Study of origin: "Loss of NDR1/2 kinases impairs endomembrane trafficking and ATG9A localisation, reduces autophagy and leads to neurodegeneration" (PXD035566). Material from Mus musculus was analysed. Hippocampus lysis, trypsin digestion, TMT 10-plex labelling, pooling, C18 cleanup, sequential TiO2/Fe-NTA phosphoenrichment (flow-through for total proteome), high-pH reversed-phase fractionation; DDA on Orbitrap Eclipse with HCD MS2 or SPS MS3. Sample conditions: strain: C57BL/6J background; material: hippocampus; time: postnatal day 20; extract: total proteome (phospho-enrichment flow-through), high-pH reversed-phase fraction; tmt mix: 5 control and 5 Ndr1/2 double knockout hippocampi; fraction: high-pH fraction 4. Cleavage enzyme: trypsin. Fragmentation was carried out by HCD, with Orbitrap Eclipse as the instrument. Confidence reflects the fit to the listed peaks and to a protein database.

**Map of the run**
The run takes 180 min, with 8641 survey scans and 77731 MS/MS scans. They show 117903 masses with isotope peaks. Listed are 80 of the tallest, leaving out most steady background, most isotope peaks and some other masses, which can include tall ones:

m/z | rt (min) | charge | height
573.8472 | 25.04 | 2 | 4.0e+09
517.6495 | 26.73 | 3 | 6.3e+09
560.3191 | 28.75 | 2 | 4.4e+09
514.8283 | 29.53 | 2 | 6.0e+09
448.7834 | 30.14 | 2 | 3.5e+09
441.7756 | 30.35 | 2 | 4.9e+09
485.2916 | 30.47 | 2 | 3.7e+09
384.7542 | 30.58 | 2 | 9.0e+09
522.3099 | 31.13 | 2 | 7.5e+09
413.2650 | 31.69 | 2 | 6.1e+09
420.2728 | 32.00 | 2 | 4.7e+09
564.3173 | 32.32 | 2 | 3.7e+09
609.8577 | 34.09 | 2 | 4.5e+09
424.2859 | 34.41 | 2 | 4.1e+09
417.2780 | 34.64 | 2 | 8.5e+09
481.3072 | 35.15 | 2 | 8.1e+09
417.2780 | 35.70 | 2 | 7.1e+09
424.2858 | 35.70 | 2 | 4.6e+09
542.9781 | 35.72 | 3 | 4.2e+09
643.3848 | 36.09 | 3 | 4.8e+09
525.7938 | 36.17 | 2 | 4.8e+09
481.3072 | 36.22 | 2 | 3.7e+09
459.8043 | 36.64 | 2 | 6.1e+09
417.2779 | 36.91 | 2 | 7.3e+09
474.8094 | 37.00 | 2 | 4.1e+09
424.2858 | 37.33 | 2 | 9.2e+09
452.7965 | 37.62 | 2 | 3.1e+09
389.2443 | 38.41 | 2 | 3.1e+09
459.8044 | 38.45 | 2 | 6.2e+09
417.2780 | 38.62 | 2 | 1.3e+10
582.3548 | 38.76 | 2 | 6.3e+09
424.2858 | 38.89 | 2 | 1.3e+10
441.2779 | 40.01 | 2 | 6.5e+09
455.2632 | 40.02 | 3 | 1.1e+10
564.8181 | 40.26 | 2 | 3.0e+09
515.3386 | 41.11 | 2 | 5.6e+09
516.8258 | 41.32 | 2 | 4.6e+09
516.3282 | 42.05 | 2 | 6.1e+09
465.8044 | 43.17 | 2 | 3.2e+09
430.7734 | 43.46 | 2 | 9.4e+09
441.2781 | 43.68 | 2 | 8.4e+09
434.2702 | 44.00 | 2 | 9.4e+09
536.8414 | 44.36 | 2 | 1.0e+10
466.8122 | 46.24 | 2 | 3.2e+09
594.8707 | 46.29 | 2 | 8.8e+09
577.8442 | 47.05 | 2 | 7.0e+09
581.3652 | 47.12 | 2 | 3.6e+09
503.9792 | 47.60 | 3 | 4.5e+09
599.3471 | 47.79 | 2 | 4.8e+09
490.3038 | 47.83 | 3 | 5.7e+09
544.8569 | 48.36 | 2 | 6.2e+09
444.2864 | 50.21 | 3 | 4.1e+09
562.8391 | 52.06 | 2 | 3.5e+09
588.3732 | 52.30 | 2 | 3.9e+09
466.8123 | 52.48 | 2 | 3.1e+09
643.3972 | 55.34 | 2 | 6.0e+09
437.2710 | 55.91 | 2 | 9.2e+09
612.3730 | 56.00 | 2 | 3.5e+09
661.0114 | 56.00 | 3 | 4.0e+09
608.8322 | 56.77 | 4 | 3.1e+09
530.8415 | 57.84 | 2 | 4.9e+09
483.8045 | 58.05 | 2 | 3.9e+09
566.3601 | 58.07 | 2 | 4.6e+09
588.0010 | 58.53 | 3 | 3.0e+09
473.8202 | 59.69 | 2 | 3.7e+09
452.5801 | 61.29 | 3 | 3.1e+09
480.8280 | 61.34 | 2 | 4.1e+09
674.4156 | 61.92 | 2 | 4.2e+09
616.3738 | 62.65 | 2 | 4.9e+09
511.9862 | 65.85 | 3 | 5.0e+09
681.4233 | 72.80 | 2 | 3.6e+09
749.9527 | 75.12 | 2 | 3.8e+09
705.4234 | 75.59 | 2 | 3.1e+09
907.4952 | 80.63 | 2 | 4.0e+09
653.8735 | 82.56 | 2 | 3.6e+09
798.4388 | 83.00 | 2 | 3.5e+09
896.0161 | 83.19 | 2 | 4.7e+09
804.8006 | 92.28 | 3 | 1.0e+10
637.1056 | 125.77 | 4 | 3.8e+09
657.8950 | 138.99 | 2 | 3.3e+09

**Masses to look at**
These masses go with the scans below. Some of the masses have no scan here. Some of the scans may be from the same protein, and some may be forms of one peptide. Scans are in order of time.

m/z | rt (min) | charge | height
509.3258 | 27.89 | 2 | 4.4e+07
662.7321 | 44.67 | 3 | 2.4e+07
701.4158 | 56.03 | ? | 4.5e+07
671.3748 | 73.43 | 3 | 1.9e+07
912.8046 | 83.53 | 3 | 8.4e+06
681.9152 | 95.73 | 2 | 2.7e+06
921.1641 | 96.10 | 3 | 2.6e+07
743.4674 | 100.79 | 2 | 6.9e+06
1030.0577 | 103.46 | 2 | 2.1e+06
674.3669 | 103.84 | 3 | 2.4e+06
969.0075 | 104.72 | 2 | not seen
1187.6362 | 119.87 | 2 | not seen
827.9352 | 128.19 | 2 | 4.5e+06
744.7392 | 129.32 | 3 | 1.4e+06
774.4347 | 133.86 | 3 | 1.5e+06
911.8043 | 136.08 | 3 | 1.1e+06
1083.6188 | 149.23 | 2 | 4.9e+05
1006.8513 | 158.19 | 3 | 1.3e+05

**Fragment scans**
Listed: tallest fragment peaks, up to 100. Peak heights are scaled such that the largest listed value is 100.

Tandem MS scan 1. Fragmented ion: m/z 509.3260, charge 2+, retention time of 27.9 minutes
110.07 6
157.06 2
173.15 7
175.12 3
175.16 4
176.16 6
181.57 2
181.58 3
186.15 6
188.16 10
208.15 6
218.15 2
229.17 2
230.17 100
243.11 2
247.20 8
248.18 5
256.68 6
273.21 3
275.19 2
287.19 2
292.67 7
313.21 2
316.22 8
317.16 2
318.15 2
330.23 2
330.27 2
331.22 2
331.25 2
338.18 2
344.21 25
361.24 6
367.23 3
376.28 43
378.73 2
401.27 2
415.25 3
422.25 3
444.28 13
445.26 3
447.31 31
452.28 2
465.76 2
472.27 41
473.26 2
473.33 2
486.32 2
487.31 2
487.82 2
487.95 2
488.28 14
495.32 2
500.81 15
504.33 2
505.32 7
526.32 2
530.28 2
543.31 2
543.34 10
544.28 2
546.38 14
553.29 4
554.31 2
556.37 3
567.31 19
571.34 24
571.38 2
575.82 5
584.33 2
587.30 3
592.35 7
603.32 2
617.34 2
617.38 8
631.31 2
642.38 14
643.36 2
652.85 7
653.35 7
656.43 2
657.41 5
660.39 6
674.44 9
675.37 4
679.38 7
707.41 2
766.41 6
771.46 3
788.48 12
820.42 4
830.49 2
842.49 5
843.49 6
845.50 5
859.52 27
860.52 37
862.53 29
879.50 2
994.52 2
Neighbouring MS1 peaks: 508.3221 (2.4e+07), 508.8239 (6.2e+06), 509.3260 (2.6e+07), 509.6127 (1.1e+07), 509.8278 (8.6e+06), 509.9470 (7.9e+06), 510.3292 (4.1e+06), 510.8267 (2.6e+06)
Best candidate: unknown

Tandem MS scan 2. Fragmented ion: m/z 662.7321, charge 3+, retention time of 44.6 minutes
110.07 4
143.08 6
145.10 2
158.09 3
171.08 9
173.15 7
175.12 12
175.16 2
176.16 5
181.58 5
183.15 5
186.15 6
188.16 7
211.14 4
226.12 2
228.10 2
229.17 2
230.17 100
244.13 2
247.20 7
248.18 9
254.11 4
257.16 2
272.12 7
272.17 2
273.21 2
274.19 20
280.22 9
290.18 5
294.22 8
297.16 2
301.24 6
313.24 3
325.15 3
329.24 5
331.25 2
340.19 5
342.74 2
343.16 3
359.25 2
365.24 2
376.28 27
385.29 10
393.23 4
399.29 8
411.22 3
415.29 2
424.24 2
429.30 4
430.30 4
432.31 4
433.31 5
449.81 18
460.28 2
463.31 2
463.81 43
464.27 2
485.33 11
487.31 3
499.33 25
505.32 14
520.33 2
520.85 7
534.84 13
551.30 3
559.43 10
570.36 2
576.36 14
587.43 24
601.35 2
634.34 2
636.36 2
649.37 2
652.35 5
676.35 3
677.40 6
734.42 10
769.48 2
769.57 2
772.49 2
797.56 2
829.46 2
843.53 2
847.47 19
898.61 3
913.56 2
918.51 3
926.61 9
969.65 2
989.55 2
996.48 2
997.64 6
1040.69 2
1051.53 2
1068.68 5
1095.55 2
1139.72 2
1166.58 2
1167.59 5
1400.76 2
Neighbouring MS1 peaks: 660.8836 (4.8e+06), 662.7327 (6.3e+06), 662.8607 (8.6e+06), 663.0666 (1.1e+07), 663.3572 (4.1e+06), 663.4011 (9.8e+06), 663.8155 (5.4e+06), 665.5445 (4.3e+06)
Best candidate: [+229.1629]-K[+229.1629]PLEAAAP[+15.9949]GTAEK[+229.1629]
Match probability: 0.90
Protein: Serpin H1 (Serpinh1, P19324)
Marked peaks:
230.17: whole tag
254.11: EAA-H2O internal
272.12: EAA internal
294.22: b(1)++
340.19: PLE internal
342.74: b(2)++
343.16: EAAA internal
359.25: y(1)-NH3
376.28: y(1)
399.29: b(3)++
411.22: PLEA internal
424.24: y(6)++
463.81: b(4)++
487.31: y(2)-H2O
499.33: b(5)++
505.32: y(2)
534.84: b(6)++
559.43: a(1)
570.36: b(7)++
576.36: y(3)
587.43: b(1)
677.40: y(4)
734.42: y(5)
769.57: a(3)
797.56: b(3)
829.46: y(6)-H2O
847.47: y(6)
898.61: a(4)
918.51: y(7)
926.61: b(4)
969.65: a(5)
989.55: y(8)
997.64: b(5)
1040.69: a(6)
1068.68: b(6)
1139.72: b(7)

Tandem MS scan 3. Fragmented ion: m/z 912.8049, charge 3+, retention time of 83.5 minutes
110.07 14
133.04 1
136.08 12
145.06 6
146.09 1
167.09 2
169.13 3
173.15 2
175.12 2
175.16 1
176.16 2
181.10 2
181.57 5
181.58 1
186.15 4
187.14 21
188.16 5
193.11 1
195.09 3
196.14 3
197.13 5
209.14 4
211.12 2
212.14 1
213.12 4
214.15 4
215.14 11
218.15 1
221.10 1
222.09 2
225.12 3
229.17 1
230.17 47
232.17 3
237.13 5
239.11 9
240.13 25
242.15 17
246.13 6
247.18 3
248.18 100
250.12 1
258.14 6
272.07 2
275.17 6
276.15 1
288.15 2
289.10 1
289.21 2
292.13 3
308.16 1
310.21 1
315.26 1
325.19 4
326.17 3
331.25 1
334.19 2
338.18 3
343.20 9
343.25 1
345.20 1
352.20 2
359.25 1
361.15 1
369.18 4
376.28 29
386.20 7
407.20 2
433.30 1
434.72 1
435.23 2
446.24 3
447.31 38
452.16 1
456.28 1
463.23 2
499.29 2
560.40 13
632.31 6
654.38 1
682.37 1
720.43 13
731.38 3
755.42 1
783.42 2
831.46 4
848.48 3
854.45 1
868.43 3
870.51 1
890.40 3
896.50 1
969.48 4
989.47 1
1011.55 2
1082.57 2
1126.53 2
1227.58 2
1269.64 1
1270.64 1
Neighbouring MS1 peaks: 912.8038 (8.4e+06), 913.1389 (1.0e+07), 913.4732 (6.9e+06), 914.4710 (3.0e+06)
Best candidate: not identified

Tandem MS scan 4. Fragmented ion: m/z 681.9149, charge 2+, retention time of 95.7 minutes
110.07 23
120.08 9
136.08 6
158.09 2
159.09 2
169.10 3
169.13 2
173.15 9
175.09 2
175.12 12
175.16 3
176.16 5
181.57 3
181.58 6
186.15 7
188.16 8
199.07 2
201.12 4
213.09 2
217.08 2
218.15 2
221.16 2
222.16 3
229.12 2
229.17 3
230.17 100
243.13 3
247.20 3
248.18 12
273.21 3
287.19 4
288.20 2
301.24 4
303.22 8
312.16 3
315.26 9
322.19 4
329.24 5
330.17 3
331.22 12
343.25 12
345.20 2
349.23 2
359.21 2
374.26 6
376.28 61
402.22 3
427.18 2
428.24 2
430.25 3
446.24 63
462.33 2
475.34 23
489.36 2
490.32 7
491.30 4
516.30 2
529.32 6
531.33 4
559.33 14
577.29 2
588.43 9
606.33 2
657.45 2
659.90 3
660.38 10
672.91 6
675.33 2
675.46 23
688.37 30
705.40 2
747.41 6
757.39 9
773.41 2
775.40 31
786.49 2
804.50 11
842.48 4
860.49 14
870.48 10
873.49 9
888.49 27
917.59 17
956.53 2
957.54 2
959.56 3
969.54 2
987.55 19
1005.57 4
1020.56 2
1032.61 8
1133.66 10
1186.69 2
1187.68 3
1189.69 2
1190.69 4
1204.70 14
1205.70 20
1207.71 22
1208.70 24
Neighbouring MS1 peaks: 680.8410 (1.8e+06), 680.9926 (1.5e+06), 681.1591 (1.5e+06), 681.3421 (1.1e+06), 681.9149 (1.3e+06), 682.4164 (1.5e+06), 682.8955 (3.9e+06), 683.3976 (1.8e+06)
Best candidate: [+229.1629]-TDLESLVK[+229.1629]
Match probability: 0.99
Protein: Prominin-1 (Prom1, O54990)
Marked peaks:
199.07: ES-H2O internal
201.12: SL internal
217.08: ES internal
229.12: DL internal
230.17: whole tag
243.13: LE internal
303.22: a(1)
312.16: LES-H2O internal
330.17: LES internal
331.22: b(1)
376.28: y(1)
428.24: b(2)-H2O
446.24: b(2)
475.34: y(2)
531.33: a(3)
559.33: b(3)
588.43: y(3)
657.45: y(4)-H2O
660.38: a(4)
672.91: prec-H2O++
675.46: y(4)
688.37: b(4)
747.41: a(5)
757.39: b(5)-H2O
775.40: b(5)
786.49: y(5)-H2O
804.50: y(5)
860.49: a(6)
870.48: b(6)-H2O
888.49: b(6)
917.59: y(6)
959.56: a(7)
969.54: b(7)-H2O
987.55: b(7)
1032.61: y(7)

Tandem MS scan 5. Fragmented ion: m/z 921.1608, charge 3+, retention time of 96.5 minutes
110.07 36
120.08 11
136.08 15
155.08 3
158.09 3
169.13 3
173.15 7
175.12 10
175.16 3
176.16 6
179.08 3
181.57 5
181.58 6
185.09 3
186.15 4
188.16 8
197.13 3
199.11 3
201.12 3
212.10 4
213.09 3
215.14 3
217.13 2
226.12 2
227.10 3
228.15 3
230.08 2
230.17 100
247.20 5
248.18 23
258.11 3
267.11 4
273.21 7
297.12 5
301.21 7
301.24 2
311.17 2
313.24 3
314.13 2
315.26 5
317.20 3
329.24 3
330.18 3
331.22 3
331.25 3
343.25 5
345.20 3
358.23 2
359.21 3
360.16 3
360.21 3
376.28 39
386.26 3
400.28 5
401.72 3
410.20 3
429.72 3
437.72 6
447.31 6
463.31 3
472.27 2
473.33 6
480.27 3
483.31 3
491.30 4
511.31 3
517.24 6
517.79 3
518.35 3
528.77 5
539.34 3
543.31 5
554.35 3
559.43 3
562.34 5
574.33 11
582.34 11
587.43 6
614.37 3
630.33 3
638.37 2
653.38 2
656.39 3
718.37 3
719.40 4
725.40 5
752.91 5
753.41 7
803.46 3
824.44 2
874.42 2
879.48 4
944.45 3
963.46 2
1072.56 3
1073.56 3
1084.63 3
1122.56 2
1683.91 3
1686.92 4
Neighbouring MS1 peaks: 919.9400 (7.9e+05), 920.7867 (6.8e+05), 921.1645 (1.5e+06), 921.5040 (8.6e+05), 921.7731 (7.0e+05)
Best candidate: no reliable match

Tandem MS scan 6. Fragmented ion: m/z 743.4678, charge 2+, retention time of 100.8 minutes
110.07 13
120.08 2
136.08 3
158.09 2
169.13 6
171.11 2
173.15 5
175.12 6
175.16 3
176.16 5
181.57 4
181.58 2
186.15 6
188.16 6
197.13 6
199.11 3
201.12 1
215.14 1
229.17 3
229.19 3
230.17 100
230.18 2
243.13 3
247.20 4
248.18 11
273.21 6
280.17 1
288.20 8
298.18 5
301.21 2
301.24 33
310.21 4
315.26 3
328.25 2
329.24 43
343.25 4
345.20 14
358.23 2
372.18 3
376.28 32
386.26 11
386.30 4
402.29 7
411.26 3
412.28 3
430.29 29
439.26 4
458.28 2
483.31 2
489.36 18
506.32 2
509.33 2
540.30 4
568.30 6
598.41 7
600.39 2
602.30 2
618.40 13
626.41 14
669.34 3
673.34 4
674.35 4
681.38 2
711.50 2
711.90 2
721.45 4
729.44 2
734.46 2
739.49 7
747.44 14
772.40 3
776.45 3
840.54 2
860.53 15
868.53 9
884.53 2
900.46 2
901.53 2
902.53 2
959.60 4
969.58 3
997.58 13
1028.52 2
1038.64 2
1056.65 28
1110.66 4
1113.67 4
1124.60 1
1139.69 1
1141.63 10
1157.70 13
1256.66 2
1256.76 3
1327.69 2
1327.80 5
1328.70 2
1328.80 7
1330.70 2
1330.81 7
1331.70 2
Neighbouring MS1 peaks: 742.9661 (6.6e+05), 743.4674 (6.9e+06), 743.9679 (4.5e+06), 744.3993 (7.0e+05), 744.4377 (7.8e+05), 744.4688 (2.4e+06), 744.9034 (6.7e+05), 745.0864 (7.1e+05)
Best candidate: [+229.1629]-VTPVLEEIK[+229.1629]
Match probability: 0.99
Protein: Prominin-1 (Prom1, O54990)
Marked peaks:
169.13: PV-CO internal
171.11: TP-CO internal
197.13: PV internal
199.11: TP internal
215.14: LE-CO internal
230.17: whole tag
243.13: LE internal
280.17: TPV-H2O internal
298.18: TPV internal
301.24: a(1)
310.21: PVL internal
329.24: b(1)
372.18: LEE internal
376.28: y(1)
402.29: a(2)
411.26: TPVL internal
412.28: b(2)-H2O
430.29: b(2)
439.26: PVLE internal
489.36: y(2)
509.33: b(3)-H2O
568.30: PVLEE internal
598.41: a(4)
600.39: y(3)-H2O
618.40: y(3)
626.41: b(4)
681.38: PVLEEI internal
711.50: a(5)
729.44: y(4)-H2O
734.46: prec-H2O++
739.49: b(5)
747.44: y(4)
840.54: a(6)
860.53: y(5)
868.53: b(6)
959.60: y(6)
969.58: a(7)
997.58: b(7)
1038.64: y(7)-H2O
1056.65: y(7)
1110.66: b(8)
1139.69: y(8)-H2O
1157.70: y(8)

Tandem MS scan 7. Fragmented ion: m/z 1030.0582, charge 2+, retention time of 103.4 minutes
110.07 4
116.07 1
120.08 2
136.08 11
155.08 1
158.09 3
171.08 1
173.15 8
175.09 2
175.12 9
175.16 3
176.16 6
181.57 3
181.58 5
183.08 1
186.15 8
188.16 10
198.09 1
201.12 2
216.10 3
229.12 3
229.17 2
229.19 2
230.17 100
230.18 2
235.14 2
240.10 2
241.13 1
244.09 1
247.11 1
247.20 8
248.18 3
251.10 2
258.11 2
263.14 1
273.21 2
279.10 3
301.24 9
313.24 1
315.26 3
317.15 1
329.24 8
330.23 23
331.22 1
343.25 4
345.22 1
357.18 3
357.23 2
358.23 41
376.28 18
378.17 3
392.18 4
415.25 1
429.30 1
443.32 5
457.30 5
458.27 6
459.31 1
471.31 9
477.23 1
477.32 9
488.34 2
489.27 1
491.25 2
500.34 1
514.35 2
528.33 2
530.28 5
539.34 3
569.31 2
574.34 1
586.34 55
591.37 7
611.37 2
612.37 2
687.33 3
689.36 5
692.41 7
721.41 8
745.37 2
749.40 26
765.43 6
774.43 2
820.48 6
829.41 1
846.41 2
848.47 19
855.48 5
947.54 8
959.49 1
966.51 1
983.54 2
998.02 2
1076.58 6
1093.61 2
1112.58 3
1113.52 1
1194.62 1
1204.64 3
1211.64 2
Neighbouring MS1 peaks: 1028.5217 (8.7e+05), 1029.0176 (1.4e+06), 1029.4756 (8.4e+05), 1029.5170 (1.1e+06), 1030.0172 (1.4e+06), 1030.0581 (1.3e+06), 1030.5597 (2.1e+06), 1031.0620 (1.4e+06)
Best candidate: [+229.1629]-QIDYVVEQYTNTK[+229.1629]
Match probability: 0.99
Protein: Prominin-1 (Prom1, O54990)
Marked peaks:
136.08: imm Y
198.09: TN-H2O internal
201.12: ID-CO internal
216.10: TN internal
229.12: ID internal
230.17: whole tag
235.14: YV-CO internal
240.10: EQ-H2O internal
251.10: DY-CO internal
258.11: EQ internal
263.14: YV internal
279.10: DY internal
317.15: TNT internal
330.23: a(1)
357.18: VEQ internal
358.23: b(1)
376.28: y(1)
378.17: DYV internal
392.18: IDY internal
443.32: a(2)
459.31: y(2)-H2O
471.31: b(2)
477.23: DYVV internal
477.32: y(2)
491.25: IDYV internal
569.31: b(3)-NH3
574.34: y(3)-NH3
586.34: b(3)
591.37: y(3)
692.41: y(4)
721.41: a(4)
749.40: b(4)
820.48: a(5)
848.47: b(5)
855.48: y(5)
947.54: b(6)
966.51: y(6)-NH3
983.54: y(6)
1076.58: b(7)
1112.58: y(7)
1194.62: y(8)-NH3
1204.64: b(8)
1211.64: y(8)

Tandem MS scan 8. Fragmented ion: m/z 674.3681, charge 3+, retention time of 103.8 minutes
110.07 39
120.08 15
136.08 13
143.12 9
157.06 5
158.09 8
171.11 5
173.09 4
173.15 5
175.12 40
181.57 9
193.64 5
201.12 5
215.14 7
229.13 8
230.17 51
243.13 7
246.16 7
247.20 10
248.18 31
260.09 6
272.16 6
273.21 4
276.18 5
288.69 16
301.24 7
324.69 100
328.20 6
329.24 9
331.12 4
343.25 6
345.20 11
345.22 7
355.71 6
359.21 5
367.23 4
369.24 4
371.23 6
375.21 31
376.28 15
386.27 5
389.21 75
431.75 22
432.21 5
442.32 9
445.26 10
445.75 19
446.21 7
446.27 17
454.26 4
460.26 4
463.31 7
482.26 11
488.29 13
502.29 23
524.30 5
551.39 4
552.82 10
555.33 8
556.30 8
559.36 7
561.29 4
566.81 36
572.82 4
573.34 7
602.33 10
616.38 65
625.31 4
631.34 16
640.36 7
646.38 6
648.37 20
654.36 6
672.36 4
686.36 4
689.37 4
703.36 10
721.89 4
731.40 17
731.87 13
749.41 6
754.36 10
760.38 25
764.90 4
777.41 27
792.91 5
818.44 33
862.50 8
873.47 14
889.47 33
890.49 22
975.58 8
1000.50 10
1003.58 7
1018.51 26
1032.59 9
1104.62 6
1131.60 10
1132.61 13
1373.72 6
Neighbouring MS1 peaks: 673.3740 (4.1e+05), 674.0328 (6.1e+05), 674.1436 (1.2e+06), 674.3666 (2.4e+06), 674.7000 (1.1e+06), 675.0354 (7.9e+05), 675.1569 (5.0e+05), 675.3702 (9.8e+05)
Best candidate: [+229.1629]-TVM[+15.9949]VTGDNLQTAVTVAR
Match probability: 0.50
Other possibilities: none of these (prob. 0.50)
Protein: Polyamine-transporting ATPase 13A2 (Atp13a2, Q9CTG6), if the peptide is right
Marked peaks:
158.09: y(1)-NH3
175.12: y(1)
229.13: y(2)-NH3
230.17: whole tag
246.16: y(2)
328.20: y(3)-NH3
345.22: y(3)
359.21: y(7)++
446.27: y(4)
616.38: y(6)

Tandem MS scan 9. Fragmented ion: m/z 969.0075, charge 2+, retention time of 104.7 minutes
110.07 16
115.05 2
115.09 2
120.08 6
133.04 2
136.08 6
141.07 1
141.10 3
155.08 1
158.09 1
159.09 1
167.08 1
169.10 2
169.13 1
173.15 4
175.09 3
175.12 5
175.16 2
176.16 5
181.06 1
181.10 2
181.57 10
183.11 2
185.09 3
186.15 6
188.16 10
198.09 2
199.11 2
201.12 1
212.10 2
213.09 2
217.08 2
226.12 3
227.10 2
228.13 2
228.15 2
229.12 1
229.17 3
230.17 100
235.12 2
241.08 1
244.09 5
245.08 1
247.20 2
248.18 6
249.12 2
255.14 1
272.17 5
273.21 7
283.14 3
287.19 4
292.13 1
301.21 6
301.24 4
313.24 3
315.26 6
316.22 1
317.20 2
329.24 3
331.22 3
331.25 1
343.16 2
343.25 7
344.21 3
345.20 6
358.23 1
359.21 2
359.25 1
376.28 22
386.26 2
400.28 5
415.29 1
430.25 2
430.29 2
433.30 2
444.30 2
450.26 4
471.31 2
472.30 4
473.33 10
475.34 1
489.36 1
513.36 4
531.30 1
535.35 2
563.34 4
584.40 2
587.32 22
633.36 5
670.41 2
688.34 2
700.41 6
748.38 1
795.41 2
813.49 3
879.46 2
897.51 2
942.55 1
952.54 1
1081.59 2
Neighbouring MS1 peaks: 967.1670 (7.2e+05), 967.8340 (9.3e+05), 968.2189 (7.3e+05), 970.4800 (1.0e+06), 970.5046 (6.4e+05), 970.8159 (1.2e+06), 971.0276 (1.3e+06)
Best candidate: [+229.1629]-LEDIIQM[+15.9949]TDC[+57.0215]PK[+229.1629]
Match probability: 0.99
Protein: Ras-specific guanine nucleotide-releasing factor 2 (Rasgrf2, P70392)
Marked peaks:
133.04: imm C(cam)
230.17: whole tag
315.26: a(1)
343.25: b(1)
359.25: y(1)-NH3
376.28: y(1)
444.30: a(2)
472.30: b(2)
473.33: y(2)
587.32: b(3)
633.36: y(3)
700.41: b(4)
748.38: y(4)
813.49: b(5)

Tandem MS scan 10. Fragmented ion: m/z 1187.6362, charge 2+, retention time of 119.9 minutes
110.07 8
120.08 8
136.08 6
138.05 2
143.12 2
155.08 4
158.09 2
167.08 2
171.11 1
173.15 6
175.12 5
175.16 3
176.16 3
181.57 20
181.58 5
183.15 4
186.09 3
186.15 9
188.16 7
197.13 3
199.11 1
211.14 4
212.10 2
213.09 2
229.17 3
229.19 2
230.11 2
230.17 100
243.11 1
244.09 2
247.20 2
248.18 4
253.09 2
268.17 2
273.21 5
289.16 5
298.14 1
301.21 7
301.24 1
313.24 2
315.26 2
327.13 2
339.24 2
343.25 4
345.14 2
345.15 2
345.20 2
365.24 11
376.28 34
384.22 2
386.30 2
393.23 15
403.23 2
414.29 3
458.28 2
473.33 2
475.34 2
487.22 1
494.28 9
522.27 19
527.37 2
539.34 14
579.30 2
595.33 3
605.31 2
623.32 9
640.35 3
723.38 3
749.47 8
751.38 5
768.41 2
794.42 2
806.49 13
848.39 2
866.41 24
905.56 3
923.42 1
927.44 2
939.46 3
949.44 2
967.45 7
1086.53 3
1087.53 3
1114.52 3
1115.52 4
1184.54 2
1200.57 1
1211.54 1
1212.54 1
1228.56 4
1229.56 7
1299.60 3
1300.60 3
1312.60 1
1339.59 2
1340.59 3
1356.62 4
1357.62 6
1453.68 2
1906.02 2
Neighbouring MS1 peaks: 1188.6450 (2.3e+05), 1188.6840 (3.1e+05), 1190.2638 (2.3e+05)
Best candidate: [+229.1629]-YETQDTFNAGIVGPLYK[+229.1629]
Match probability: 0.99
Protein: Prominin-1 (Prom1, O54990)
Marked peaks:
120.08: imm F
136.08: imm Y
230.17: whole tag
243.11: NAG internal
268.17: GPL internal
327.13: TQD-H2O internal
345.14: TQD internal
365.24: a(1)
376.28: y(1)
393.23: b(1)
494.28: a(2)
522.27: b(2)
539.34: y(2)
595.33: a(3)
605.31: b(3)-H2O
623.32: b(3)
723.38: a(4)
749.47: y(4)
751.38: b(4)
806.49: y(5)
848.39: b(5)-H2O
866.41: b(5)
905.56: y(6)
939.46: a(6)
949.44: b(6)-H2O
967.45: b(6)
1086.53: a(7)
1087.53: a(7) iso1
1114.52: b(7)
1115.52: b(7) iso1
1200.57: a(8)
1211.54: b(8)-NH3
1212.54: b(8)-NH3 iso1
1228.56: b(8)
1299.60: b(9)
1300.60: b(9) iso1
1339.59: b(10)-NH3
1340.59: b(10)-NH3 iso1
1356.62: b(10)
1357.62: b(10) iso1

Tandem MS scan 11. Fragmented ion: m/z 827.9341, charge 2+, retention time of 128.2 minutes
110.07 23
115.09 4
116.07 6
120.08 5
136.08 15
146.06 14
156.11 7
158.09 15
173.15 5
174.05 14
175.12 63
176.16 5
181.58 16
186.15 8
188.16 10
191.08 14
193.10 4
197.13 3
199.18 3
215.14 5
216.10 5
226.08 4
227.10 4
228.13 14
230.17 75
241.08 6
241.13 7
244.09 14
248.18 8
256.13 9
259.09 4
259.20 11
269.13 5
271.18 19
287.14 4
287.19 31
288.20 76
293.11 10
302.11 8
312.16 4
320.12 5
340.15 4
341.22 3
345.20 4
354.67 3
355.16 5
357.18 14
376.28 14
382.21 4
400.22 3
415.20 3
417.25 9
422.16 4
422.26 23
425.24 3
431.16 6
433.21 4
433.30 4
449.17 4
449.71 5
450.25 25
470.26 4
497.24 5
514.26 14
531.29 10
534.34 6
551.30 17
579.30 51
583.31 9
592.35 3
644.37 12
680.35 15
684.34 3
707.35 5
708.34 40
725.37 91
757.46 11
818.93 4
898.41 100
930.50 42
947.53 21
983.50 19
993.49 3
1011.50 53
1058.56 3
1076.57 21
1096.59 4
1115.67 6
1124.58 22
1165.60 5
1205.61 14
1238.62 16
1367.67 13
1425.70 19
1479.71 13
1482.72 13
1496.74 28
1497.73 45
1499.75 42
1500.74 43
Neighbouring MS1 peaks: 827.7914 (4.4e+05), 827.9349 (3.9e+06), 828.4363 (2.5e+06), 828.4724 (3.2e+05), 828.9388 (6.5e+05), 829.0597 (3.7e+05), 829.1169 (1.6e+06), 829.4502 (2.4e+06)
Best candidate: unknown

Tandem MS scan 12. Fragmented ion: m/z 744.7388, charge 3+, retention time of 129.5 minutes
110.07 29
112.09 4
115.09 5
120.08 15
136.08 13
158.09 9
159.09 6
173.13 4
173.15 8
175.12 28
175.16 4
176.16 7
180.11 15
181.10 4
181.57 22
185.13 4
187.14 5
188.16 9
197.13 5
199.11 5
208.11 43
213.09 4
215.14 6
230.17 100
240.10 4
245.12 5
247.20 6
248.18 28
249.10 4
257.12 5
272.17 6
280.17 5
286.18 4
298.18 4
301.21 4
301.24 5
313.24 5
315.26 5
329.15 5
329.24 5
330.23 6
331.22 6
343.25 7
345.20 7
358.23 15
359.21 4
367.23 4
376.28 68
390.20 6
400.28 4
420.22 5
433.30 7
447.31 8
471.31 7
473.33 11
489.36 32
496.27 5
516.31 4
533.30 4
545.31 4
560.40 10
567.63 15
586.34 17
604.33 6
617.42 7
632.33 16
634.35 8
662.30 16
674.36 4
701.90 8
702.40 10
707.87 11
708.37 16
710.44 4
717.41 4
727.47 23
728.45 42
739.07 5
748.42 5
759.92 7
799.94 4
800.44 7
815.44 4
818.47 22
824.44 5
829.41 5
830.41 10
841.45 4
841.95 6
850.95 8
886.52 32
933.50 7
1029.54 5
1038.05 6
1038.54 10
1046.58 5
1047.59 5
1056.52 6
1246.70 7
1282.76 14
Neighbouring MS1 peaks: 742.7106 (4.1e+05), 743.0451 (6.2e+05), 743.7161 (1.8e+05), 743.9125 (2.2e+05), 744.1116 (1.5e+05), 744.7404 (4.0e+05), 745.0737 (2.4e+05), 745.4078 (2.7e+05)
Best candidate: [+229.1629]-QLDEDRSLLDALTLASSR
Match probability: 0.99
Protein: ATP-sensitive inward rectifier potassium channel 11 (Kcnj11, Q61743)
Marked peaks:
112.09: imm R-NH3
158.09: y(1)-NH3
175.12: y(1)
230.17: whole tag
245.12: y(2)-NH3
330.23: a(1)
358.23: b(1)
420.22: y(4)
471.31: b(2)
533.30: y(5)
586.34: b(3)
634.35: y(6)
701.90: y(13)++
702.40: y(13)++ iso1
707.87: b(10)++
708.37: b(10)++ iso1
739.07: prec-NH3+++
799.94: b(12)++
800.44: b(12)++ iso1
818.47: y(8)
830.41: b(5)
841.45: b(13)-H2O++
841.95: b(13)-H2O++ iso1
933.50: y(9)
1046.58: y(10)
1047.59: y(10) iso1
1056.52: b(7)-NH3
1246.70: y(12)

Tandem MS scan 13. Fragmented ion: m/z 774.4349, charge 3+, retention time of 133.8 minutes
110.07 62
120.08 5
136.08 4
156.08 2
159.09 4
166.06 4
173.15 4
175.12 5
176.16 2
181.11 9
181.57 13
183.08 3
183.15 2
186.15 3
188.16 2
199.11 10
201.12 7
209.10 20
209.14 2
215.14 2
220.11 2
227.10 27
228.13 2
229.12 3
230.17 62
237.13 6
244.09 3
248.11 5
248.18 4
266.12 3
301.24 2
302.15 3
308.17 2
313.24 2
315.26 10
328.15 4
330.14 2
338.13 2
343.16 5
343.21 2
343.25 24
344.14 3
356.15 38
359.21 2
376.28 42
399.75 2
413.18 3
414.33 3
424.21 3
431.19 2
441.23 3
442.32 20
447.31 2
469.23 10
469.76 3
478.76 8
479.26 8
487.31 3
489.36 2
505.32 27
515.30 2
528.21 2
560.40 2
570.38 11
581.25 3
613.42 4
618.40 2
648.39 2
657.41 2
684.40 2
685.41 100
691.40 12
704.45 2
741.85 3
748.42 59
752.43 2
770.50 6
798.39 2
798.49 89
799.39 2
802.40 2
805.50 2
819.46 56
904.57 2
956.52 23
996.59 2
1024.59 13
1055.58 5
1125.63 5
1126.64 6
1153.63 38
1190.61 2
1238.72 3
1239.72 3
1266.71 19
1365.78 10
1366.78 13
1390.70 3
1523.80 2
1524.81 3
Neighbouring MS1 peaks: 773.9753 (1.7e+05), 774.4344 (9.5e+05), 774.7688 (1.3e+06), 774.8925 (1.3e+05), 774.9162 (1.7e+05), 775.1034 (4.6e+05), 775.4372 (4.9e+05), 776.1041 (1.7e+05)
Best candidate: [+229.1629]-LVQDLPEELVHAGWEK[+229.1629]
Match probability: 0.99
Protein: mRNA (2'-O-methyladenosine-N(6)-)-methyltransferase (Pcif1, P59114)
Marked peaks:
110.07: imm H
159.09: imm W
181.11: HA-CO internal
199.11: PE-CO internal
201.12: DL-CO internal
209.10: HA internal
209.14: VH-CO internal
227.10: PE internal
228.13: VQ internal
229.12: DL internal
230.17: whole tag
237.13: VH internal
244.09: QD internal
266.12: HAG internal
308.17: VHA internal
315.26: a(1)
338.13: PEE-H2O internal
343.16: VQD internal
343.25: b(1)
356.15: PEE internal
376.28: y(1)
414.33: a(2)
442.32: b(2)
469.23: LPEE internal
469.76: y(6)-H2O++
478.76: y(6)++
479.26: ELVH internal
487.31: y(2)-H2O
505.32: y(2)
570.38: b(3)
657.41: a(4)
685.41: b(4)
691.40: y(3)
748.42: y(4)
770.50: a(5)
798.49: b(5)
819.46: y(5)
956.52: y(6)
996.59: a(7)
1024.59: b(7)
1055.58: y(7)
1125.63: a(8)
1126.64: a(8) iso1
1153.63: b(8)
1238.72: a(9)
1239.72: a(9) iso1
1266.71: b(9)
1365.78: b(10)
1366.78: b(10) iso1
1523.80: y(11)
1524.81: y(11) iso1

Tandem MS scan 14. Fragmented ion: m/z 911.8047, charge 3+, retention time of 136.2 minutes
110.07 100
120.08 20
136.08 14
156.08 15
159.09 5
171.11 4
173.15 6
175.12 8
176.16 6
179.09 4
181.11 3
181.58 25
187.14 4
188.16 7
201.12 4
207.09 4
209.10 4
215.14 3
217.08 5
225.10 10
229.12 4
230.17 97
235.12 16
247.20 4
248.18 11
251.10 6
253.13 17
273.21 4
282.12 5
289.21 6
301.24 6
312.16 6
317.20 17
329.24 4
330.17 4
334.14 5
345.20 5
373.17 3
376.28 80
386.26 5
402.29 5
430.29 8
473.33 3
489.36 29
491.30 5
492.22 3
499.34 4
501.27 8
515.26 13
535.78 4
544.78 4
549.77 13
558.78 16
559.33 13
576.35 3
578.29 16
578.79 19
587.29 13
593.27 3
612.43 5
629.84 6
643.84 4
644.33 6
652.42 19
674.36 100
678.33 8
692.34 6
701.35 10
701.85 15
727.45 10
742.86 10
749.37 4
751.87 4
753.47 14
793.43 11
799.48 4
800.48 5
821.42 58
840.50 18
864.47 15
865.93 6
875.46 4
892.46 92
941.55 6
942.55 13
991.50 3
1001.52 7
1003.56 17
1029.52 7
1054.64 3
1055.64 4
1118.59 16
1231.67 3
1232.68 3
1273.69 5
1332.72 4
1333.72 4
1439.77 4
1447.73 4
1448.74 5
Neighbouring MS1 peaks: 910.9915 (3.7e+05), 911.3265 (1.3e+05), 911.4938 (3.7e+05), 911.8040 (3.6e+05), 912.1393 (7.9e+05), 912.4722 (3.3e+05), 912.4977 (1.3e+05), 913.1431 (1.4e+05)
Best candidate: [+229.1629]-SLEDFAHSGIDTIDYSTYLK[+229.1629]
Match probability: 0.99
Protein: Prominin-1 (Prom1, O54990)
Marked peaks:
110.07: imm H
120.08: imm F
136.08: imm Y
171.11: GI internal
181.11: AH-CO internal
187.14: TI-CO internal
201.12: ID-CO internal
207.09: HS-H2O internal
209.10: AH internal
215.14: TI internal
217.08: DT internal
225.10: HS internal
229.12: ID internal
230.17: whole tag
251.10: YS internal
282.12: HSG internal
289.21: a(1)
312.16: IDT-H2O internal
317.20: b(1)
330.17: IDT internal
334.14: DFA internal
373.17: SGID internal
376.28: y(1)
402.29: a(2)
430.29: b(2)
489.36: y(2)
515.26: b(7)++
549.77: b(8)-H2O++
558.78: b(8)++
559.33: b(3)
578.29: b(9)-H2O++
578.79: b(9)-H2O++ iso1
587.29: b(9)++
643.84: b(10)++
644.33: b(10)++ iso1
652.42: y(3)
674.36: b(4)
692.34: b(11)-H2O++
701.35: b(11)++
701.85: b(11)++ iso1
742.86: b(12)-H2O++
751.87: b(12)++
753.47: y(4)
793.43: a(5)
821.42: b(5)
840.50: y(5)
864.47: a(6)
865.93: b(14)++
892.46: b(6)
1001.52: a(7)
1003.56: y(6)
1029.52: b(7)
1118.59: y(7)
1231.67: y(8)
1232.68: y(8) iso1
1332.72: y(9)
1333.72: y(9) iso1

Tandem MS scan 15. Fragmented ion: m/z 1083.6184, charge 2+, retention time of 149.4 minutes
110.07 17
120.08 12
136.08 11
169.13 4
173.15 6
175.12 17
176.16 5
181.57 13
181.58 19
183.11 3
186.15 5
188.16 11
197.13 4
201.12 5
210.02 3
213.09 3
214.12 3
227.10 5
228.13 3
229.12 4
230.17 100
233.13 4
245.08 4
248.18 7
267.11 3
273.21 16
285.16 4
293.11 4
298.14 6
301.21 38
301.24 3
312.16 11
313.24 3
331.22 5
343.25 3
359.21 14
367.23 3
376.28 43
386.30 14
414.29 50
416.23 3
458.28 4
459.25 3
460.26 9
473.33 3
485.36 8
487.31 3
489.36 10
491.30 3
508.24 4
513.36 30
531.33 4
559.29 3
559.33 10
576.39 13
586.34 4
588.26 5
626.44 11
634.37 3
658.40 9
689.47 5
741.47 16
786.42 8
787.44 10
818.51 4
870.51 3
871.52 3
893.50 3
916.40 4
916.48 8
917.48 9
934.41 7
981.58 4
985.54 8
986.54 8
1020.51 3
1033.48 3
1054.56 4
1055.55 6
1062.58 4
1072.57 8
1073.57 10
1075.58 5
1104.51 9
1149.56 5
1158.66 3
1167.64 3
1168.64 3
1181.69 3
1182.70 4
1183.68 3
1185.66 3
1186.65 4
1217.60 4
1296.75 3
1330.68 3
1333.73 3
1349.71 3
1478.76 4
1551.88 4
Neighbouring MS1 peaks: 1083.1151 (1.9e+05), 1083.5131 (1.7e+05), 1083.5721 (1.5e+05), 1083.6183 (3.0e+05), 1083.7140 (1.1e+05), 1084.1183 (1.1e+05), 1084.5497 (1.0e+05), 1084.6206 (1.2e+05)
Best candidate: [+229.1629]-ALVIDEDSLYELSLK[+229.1629]
Match probability: 0.99
Protein: Ras-specific guanine nucleotide-releasing factor 2 (Rasgrf2, P70392)
Marked peaks:
136.08: imm Y
230.17: whole tag
273.21: a(1)
301.21: b(1)
376.28: y(1)
386.30: a(2)
414.29: b(2)
485.36: a(3)
489.36: y(2)
513.36: b(3)
576.39: y(3)
626.44: b(4)
689.47: y(4)
741.47: b(5)
818.51: y(5)
870.51: b(6)
871.52: b(6) iso1
981.58: y(6)
985.54: b(7)
986.54: b(7) iso1
1054.56: b(8)-H2O
1055.55: b(8)-H2O iso1
1072.57: b(8)
1073.57: b(8) iso1
1167.64: b(9)-H2O
1168.64: b(9)-H2O iso1
1181.69: y(8)
1185.66: b(9)
1186.65: b(9) iso1

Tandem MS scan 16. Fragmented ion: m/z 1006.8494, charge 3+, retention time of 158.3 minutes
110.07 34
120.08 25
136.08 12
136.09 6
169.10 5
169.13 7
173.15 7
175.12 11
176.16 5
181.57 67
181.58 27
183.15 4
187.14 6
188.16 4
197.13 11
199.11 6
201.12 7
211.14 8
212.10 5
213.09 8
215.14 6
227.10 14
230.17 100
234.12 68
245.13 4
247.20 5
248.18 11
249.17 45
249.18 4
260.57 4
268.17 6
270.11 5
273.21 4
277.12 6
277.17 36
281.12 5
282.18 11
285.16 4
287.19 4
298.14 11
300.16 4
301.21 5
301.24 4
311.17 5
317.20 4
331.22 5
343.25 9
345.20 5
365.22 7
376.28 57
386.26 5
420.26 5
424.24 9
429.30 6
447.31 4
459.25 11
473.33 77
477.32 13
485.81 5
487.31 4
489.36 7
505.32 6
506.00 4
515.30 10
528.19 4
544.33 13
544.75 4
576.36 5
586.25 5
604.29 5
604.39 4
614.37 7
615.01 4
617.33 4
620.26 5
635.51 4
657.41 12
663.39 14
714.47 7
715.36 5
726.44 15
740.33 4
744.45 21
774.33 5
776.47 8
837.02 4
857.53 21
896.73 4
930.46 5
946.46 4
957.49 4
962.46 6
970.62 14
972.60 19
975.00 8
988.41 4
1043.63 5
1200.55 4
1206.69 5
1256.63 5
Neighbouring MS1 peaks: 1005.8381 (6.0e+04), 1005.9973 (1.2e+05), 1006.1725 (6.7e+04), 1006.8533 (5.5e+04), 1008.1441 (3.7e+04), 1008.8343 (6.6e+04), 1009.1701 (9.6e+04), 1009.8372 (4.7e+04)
Best candidate: [+229.1629]-TGGVLSLIQC[+57.0215]TLIEEPDGSDDDPK[+229.1629] isolated at M+1
Match probability: 0.90
Protein: Ras-specific guanine nucleotide-releasing factor 2 (Rasgrf2, P70392)
Marked peaks:
230.17: whole tag
270.11: PDG internal
331.22: b(1)
376.28: y(1)
473.33: y(2)
544.33: b(4)
657.41: b(5)
726.44: b(6)-H2O
744.45: b(6)
857.53: b(7)
962.46: y(7)
970.62: b(8)

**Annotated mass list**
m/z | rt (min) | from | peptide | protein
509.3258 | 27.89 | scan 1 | unknown | -
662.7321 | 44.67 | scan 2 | [+229.1629]-K[+229.1629]PLEAAAP[+15.9949]GTAEK[+229.1629] | Serpinh1
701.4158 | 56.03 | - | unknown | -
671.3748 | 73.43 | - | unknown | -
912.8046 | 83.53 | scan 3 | unknown | -
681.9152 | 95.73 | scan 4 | [+229.1629]-TDLESLVK[+229.1629] | Prom1
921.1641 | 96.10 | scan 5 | unknown | -
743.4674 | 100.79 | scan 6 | [+229.1629]-VTPVLEEIK[+229.1629] | Prom1
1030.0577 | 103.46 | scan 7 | [+229.1629]-QIDYVVEQYTNTK[+229.1629] | Prom1
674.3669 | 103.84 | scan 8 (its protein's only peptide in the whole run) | [+229.1629]-TVM[+15.9949]VTGDNLQTAVTVAR (only a guess) | Atp13a2, if the peptide is right (rests on one peptide)
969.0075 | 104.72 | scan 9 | [+229.1629]-LEDIIQM[+15.9949]TDC[+57.0215]PK[+229.1629] | Rasgrf2
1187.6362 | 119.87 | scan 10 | [+229.1629]-YETQDTFNAGIVGPLYK[+229.1629] | Prom1
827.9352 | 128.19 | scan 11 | unknown | -
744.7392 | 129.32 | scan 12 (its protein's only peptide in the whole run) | [+229.1629]-QLDEDRSLLDALTLASSR | Kcnj11 (rests on one peptide)
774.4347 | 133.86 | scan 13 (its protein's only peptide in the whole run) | [+229.1629]-LVQDLPEELVHAGWEK[+229.1629] | Pcif1 (rests on one peptide)
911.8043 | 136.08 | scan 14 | [+229.1629]-SLEDFAHSGIDTIDYSTYLK[+229.1629] | Prom1
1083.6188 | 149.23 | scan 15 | [+229.1629]-ALVIDEDSLYELSLK[+229.1629] | Rasgrf2
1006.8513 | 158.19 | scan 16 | [+229.1629]-TGGVLSLIQC[+57.0215]TLIEEPDGSDDDPK[+229.1629] isolated at M+1 | Rasgrf2

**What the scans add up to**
- Scans 4, 6, 7, 10 and 14: 5 peptides of Prominin-1 (Prom1, O54990). These scans cover residues 41-57, 212-224, 250-258, 352-359 and 619-638 of its 867 residues.
- Scans 9, 15 and 16: 3 peptides of Ras-specific guanine nucleotide-releasing factor 2 (Rasgrf2, P70392). These scans cover residues 518-541, 935-946 and 1168-1182 of its 1189 residues.